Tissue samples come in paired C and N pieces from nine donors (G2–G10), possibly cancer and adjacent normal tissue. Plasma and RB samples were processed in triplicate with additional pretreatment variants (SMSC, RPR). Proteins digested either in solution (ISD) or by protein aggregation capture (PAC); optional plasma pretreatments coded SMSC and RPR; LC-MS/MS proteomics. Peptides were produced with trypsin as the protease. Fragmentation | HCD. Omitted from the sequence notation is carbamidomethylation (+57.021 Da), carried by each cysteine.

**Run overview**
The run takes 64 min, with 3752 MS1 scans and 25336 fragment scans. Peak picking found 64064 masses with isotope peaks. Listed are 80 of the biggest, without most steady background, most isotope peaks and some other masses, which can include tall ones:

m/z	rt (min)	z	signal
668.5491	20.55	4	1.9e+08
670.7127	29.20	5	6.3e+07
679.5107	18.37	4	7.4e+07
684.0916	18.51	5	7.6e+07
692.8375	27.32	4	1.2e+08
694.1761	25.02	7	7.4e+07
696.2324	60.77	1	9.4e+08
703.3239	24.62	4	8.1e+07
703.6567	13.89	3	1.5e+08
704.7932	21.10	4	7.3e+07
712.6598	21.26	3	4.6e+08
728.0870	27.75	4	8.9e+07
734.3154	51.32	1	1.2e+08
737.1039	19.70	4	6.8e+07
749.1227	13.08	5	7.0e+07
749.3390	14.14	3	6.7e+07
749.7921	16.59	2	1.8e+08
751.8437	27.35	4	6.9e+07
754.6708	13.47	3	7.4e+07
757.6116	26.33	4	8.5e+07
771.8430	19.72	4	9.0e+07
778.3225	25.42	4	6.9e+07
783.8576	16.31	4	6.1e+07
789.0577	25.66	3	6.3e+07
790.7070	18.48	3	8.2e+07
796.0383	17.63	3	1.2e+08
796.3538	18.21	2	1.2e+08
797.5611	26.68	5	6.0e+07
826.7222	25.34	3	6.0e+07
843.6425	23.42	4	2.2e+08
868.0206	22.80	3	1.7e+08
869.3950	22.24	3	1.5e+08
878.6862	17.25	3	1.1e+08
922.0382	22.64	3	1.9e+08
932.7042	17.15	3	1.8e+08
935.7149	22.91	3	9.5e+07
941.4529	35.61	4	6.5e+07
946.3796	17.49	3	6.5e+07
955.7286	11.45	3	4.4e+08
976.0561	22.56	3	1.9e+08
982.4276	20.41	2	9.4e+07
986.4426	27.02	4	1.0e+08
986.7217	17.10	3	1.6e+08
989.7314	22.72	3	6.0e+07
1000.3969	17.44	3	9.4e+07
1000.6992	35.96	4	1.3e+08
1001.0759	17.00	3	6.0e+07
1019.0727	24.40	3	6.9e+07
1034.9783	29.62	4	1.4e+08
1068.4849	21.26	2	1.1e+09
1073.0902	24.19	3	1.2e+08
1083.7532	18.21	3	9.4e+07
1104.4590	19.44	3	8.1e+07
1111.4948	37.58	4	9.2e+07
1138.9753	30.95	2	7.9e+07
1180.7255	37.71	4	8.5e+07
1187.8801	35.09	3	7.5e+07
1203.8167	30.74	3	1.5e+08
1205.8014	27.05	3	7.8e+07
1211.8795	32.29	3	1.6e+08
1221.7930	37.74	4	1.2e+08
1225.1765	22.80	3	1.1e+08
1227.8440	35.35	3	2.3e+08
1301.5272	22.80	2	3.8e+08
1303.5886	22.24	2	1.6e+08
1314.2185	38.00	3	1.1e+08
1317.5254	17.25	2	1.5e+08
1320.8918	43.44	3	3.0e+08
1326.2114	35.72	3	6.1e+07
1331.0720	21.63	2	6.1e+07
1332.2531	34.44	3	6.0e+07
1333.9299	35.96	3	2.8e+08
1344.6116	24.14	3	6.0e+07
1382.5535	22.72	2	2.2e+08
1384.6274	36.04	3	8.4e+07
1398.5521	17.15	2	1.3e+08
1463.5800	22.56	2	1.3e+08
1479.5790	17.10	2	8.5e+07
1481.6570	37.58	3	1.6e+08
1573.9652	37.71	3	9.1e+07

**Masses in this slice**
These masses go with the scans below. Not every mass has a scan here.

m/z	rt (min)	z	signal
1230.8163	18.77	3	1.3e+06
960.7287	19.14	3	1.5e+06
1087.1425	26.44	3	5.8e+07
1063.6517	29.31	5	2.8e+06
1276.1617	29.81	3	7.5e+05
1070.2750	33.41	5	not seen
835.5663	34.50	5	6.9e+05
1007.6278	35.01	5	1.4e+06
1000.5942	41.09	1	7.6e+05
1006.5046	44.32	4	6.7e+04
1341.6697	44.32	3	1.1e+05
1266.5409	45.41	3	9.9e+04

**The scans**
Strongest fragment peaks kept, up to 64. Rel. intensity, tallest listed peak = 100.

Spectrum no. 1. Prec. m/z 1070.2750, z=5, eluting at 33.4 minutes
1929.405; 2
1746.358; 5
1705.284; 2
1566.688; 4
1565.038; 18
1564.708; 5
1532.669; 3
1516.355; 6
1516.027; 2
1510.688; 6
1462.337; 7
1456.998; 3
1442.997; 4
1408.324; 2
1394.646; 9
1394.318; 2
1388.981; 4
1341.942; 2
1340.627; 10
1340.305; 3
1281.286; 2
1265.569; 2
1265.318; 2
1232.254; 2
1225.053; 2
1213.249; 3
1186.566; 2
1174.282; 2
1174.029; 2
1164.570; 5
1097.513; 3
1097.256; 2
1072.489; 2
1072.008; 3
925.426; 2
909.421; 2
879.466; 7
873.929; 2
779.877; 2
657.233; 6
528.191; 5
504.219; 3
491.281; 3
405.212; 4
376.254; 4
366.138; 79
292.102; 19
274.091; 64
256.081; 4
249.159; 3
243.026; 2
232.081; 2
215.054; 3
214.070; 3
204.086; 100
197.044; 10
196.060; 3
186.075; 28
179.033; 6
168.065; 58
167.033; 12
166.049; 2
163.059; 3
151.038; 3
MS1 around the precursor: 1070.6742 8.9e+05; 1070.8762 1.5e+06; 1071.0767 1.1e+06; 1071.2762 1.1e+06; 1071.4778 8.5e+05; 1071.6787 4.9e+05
Fragment ions: -
Leading candidate: no reliable match

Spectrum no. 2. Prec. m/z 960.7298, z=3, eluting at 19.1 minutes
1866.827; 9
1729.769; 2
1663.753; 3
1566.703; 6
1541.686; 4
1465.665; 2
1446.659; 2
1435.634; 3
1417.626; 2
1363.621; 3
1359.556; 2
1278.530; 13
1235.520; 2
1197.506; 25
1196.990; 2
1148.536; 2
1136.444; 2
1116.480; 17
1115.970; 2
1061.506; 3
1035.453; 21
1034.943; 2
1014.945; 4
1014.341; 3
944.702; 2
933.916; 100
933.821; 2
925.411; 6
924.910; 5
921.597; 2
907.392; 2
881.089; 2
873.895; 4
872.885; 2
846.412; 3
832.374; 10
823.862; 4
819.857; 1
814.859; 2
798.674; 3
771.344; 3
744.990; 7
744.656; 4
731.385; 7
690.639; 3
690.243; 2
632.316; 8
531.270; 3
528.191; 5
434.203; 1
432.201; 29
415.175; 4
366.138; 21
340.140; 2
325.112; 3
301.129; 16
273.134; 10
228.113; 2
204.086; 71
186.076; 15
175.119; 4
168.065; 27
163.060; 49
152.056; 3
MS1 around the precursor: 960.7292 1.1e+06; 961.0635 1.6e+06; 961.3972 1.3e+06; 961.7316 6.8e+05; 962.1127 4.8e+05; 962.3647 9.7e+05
Fragment ions:
ion	m/z
y1+ +R	175.119
y3+ +PC	432.201
y4+ +V	531.270
y5+ +T	632.316
y6+ +V	731.385
y7+ +D	846.412
y9+ +SQ	1061.506
y10+ +S	1148.536
y12+ +TN	1363.621
b2+ +HY	301.129
y3-NH3+	415.175
a2+	273.134
HexNAc-2H2O	168.065
HexNAc-H2O	186.076
HexNAc	204.086
HexHexNAc	366.138
Hex2HexNAc	528.191
Y2+++	690.639
Y3+++	744.656
Y4+++	798.674
Y0++	832.374
Y1++	933.916
Y2++	1035.453
Y4++	1197.506
Y5++	1278.530
Y0+	1663.753
Y1+	1866.827
Y3+++ iso1	744.990
Leading candidate: HYTN(HexNAc2Hex5)SSQDVTVPCR
ID confidence: fairly high, 90%

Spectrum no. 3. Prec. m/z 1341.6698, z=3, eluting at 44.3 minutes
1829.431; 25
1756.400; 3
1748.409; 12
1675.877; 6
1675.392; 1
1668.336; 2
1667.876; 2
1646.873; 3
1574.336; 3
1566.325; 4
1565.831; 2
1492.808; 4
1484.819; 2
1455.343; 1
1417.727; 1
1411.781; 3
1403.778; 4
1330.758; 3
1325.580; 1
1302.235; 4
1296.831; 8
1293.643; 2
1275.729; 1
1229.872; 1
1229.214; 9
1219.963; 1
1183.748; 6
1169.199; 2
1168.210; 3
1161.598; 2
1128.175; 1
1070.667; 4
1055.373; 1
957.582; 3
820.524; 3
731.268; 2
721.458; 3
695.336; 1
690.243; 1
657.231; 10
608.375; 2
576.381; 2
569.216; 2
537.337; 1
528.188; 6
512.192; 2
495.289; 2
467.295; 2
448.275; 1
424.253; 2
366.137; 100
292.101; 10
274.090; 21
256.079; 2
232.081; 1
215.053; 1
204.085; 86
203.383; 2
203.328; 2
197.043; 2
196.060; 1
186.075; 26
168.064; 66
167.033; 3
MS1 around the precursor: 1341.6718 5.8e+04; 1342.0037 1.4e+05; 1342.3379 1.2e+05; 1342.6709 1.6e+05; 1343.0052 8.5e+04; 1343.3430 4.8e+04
Fragment ions:
ion	m/z
y4+	448.275
b6+	495.289
b7+ +I	608.375
b8+ +L	721.458
b9+ +V	820.524
b10+ +H	957.582
b11+ +L	1070.667
b12+ +I	1183.748
b13+ +I	1296.831
a6+	467.295
HexNAc-2H2O	168.064
HexNAc-H2O	186.075
HexNAc	204.085
HexHexNAc	366.137
HexHexNAcFuc	512.192
Hex2HexNAc	528.188
Y1++	1229.214
Y1+Fuc++	1302.235
Y2++	1330.758
Y2+Fuc++	1403.778
Y3++	1411.781
Y4++	1492.808
int PLGGV	424.253
int PLGGVI	537.337
Leading candidate: APLGGVILVHLIIPGLNETTVK carrying about 1769 Da of N-glycan of unsettled composition
ID confidence: fairly high, 90%

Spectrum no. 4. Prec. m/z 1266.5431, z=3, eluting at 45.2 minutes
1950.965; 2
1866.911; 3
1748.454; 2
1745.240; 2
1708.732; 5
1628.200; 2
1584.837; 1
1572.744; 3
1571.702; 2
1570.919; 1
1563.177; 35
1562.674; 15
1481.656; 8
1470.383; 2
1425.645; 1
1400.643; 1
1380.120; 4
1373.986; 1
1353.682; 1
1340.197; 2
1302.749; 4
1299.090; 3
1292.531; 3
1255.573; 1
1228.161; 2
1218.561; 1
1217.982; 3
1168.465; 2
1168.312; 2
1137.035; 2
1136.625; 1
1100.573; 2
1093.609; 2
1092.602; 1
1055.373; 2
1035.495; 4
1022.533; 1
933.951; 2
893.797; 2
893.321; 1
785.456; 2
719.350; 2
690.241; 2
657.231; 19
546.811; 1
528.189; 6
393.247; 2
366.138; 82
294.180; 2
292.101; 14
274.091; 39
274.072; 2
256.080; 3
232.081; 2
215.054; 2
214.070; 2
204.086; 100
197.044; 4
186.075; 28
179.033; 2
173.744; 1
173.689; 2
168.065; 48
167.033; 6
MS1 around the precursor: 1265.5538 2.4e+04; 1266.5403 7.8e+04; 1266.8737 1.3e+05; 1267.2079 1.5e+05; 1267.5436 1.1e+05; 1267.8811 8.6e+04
Fragment ions:
ion	m/z
y2+ +FK	294.180
y3+ +V	393.247
y8+	1022.533
HexNAc-2H2O	168.065
HexNAc-H2O	186.075
HexNAc	204.086
HexHexNAc	366.138
Hex2HexNAc	528.189
Y0++	933.951
Y1++	1035.495
Y2++	1137.035
Y4++	1299.090
Y5++	1380.120
Y0+	1866.911
Leading candidate: LGACNDTLQQLMEVFK, glycosylated (about 1931 Da of glycan, composition uncertain)
ID confidence: fairly high, 90%

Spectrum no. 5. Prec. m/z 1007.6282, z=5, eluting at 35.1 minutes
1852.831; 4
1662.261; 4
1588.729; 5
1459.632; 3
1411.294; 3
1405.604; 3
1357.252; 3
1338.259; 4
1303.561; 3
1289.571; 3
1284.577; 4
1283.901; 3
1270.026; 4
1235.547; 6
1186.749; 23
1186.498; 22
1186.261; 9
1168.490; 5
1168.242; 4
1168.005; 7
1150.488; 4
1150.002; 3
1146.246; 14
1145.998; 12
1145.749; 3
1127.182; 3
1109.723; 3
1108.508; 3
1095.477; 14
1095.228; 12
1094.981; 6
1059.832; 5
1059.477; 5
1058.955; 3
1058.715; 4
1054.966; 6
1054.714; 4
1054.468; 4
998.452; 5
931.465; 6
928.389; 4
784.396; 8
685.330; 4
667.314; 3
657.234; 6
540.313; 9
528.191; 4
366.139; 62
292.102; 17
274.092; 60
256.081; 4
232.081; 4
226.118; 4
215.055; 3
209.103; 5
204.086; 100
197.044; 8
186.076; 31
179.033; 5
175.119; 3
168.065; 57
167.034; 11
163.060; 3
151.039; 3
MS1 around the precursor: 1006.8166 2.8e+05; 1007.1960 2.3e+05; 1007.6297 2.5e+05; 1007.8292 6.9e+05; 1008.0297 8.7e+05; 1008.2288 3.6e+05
Fragment ions:
ion	m/z
y1+ +R	175.119
b2+ +HA	209.103
b4++ +EL	226.118
b6+ +SF	685.330
b7+ +V	784.396
b8+ +F	931.465
b6-H2O+	667.314
HexNAc-2H2O	168.065
HexNAc-H2O	186.076
HexNAc	204.086
HexHexNAc	366.139
Hex2HexNAc	528.191
Y2+++	1127.182
Y1++	1588.729
Leading candidate: HAELSFVFLTDGVTGNDSLHESAHSM(ox)R carrying about 2061 Da of N-glycan of unsettled composition
ID confidence: fairly high, 90%

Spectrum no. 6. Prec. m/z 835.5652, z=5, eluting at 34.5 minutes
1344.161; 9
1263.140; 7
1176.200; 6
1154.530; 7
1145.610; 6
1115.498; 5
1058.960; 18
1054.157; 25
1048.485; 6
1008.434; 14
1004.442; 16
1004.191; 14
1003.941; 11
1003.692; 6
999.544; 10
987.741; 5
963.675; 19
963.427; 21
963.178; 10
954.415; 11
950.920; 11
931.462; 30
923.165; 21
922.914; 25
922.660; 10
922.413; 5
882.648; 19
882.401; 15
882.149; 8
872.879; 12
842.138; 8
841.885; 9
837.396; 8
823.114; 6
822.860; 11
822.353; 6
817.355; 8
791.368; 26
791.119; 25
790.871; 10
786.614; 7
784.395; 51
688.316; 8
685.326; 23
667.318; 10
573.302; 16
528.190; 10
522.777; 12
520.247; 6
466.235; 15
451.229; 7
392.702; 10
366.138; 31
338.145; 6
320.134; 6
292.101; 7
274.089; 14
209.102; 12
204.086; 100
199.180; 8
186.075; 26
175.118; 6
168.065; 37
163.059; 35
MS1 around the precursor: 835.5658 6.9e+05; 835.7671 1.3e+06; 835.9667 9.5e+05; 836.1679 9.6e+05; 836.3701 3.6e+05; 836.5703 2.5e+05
Fragment ions:
ion	m/z
y1+ +R	175.118
y6+	688.316
y7+ +E	817.355
y8+ +H	954.415
y10+ +SL	1154.530
b2+ +HA	209.102
b3+ +E	338.145
b4+ +L	451.229
b6+ +SF	685.326
b7+ +V	784.395
b7++	392.702
b8+ +F	931.462
b8++	466.235
b9++ +L	522.777
b10++ +T	573.302
b3-H2O+	320.134
b5-H2O+	520.247
b6-H2O+	667.318
HexNAc-2H2O	168.065
HexNAc-H2O	186.075
HexNAc	204.086
HexHexNAc	366.138
Hex2HexNAc	528.190
Y1++++	790.871
Y3++++	882.149
Y4++++	922.660
Y5++++	963.178
Y1+++	1054.157
Y1++++ iso1	791.119
Y1++++ iso2	791.368
Y3++++ iso1	882.401
Y3++++ iso2	882.648
Y4++++ iso1	922.914
Y4++++ iso2	923.165
Y5++++ iso1	963.427
Y5++++ iso2	963.675
Leading candidate: HAELSFVFLTDGVTGNDSLHESAHSMR, glycosylated (about 1216 Da of glycan, composition uncertain)
ID confidence: fairly high, 90%

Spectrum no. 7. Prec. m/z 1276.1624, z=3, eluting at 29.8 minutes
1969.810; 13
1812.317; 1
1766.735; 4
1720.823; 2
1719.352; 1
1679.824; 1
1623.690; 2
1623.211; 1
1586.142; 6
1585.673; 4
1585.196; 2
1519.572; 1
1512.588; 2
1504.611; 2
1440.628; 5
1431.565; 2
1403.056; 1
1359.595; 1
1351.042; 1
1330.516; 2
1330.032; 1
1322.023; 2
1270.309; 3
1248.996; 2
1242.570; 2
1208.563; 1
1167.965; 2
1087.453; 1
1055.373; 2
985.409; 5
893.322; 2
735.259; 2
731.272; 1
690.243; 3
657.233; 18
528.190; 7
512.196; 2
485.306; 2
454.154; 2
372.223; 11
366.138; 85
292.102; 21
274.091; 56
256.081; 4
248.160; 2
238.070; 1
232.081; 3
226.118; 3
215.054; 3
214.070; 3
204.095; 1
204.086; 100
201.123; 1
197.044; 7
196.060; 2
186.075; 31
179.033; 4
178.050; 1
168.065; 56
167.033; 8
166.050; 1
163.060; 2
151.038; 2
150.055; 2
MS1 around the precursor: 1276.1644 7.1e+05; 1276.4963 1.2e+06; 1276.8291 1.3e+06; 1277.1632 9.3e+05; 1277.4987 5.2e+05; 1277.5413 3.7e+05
Fragment ions: -
Leading candidate: no peptide assigned

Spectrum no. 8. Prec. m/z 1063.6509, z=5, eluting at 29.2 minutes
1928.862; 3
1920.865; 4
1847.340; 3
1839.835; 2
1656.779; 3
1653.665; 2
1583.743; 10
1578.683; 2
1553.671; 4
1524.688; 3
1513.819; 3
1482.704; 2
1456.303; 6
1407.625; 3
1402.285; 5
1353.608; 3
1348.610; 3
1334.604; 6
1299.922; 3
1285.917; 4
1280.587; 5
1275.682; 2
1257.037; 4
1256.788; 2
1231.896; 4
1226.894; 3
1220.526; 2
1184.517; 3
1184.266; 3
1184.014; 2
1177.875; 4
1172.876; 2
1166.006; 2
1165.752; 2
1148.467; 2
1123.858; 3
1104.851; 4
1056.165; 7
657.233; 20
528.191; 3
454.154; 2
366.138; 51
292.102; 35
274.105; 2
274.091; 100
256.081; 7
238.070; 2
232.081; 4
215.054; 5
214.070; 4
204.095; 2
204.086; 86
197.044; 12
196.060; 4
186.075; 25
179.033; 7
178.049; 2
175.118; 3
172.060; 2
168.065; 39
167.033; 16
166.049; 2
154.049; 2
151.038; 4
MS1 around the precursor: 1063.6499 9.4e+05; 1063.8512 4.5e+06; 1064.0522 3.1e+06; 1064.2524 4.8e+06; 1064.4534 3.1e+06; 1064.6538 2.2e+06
Fragment ions: -
Leading candidate: none found

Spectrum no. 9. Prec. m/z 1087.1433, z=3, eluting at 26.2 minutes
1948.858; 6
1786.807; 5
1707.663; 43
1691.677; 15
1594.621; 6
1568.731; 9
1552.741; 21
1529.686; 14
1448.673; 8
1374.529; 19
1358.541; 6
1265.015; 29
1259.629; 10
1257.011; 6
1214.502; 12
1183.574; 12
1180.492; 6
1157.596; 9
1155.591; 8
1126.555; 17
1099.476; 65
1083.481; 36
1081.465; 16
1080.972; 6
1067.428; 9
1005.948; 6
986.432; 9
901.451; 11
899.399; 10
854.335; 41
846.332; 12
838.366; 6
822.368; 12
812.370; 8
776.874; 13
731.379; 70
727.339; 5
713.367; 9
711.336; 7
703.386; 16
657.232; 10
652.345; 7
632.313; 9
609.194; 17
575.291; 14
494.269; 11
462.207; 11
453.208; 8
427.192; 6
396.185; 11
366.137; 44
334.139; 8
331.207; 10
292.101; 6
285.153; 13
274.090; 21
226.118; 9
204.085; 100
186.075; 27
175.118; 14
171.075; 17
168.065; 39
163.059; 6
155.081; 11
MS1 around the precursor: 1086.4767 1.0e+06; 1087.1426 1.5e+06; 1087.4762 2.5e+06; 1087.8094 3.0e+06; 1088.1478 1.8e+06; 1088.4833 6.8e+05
Fragment ions:
ion	m/z
y1+ +R	175.118
y3+ +GV	331.207
y4+ +Y	494.269
y7+ +CSA	812.370
y8+ +S	899.399
y9+ +S	986.432
y10+ +P(ox)	1099.476
y11+ +D	1214.502
y12+ +C	1374.529
y14+ +GY	1594.621
y15+ +P(ox)	1707.663
y15++	854.335
y20++	1067.428
y24++	1265.015
b2+ +GP	155.081
b5+ +P(ox)GH	462.207
b6+ +L	575.291
b7+ +G	632.313
b8+ +V	731.379
b10+ +P(ox)G	901.451
b12+ +PQ	1126.555
b13+ +G	1183.574
b17+	1552.741
b17++	776.874
b22++	1080.972
b8-H2O+	713.367
a8+	703.386
a13+	1155.591
precursor-NH3+++	1081.465
int P(ox)G	171.075
int PQ	226.118
int P(ox)GY	334.139
int P(ox)GPQ	396.185
int P(ox)GPQG	453.208
int P(ox)GYCD	609.194
Leading candidate: GPP(ox)GHLGVP(ox)GPQGPSGQP(ox)GYCDP(ox)SSCSAYGVR
ID confidence: medium, 65%
Runners-up: GP(ox)PGHLGVP(ox)GPQGPSGQP(ox)GYCDP(ox)SSCSAYGVR - very low, 5%
Same sequence; the site is what is uncertain.

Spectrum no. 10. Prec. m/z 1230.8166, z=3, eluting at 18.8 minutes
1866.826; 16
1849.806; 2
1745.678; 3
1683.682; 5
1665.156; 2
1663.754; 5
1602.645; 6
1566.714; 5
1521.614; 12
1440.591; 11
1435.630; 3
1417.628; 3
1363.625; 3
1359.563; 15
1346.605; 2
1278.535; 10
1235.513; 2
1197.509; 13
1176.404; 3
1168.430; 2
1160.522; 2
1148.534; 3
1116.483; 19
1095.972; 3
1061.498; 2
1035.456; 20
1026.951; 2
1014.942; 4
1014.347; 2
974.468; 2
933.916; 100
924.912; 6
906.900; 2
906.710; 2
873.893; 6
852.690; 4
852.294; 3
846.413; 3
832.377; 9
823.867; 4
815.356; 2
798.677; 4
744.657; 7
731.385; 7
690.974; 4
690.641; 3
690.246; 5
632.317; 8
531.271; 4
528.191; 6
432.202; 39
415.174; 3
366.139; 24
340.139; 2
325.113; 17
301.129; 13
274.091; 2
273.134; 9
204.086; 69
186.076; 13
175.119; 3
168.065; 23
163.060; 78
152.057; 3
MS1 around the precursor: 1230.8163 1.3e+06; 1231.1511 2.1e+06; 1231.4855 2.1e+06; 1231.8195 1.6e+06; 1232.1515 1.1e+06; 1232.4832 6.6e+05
Fragment ions:
ion	m/z
y1+ +R	175.119
y3+ +PC	432.202
y4+ +V	531.271
y5+ +T	632.317
y6+ +V	731.385
y7+ +D	846.413
y8+ +Q	974.468
y9+ +S	1061.498
y10+ +S	1148.534
y12+ +TN	1363.625
b2+ +HY	301.129
y3-NH3+	415.174
y12-NH3+	1346.605
a2+	273.134
HexNAc-2H2O	168.065
HexNAc-H2O	186.076
HexNAc	204.086
HexHexNAc	366.139
Hex2HexNAc	528.191
Y2+++	690.641
Y3+++	744.657
Y4+++	798.677
Y0++	832.377
Y5+++	852.690
Y1++	933.916
Y2++	1035.456
Y3++	1116.483
Y4++	1197.509
Y5++	1278.535
Y0+	1663.754
Y1+	1866.826
Y2+++ iso1	690.974
Leading candidate: HYTN(HexNAc2Hex10)SSQDVTVPCR
ID confidence: fairly high, 90%

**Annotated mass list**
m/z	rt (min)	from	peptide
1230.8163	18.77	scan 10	HYTN(HexNAc2Hex10)SSQDVTVPCR
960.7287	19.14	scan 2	HYTN(HexNAc2Hex5)SSQDVTVPCR
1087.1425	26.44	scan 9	GPP(ox)GHLGVP(ox)GPQGPSGQP(ox)GYCDP(ox)SSCSAYGVR (uncertain)
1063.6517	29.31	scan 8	not assigned
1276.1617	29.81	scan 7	not assigned
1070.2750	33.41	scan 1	not assigned
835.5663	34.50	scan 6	HAELSFVFLTDGVTGNDSLHESAHSMR, glycosylated (about 1216 Da of glycan, composition uncertain)
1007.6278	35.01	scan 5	HAELSFVFLTDGVTGNDSLHESAHSM(ox)R with an N-glycan of about 2061 Da, composition not settled
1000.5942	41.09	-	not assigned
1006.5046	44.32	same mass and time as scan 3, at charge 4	APLGGVILVHLIIPGLNETTVK with an N-glycan of about 1769 Da, composition not settled
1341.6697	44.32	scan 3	APLGGVILVHLIIPGLNETTVK carrying about 1769 Da of N-glycan of unsettled composition
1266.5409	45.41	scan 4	LGACNDTLQQLMEVFK, glycosylated (about 1931 Da of glycan, composition uncertain)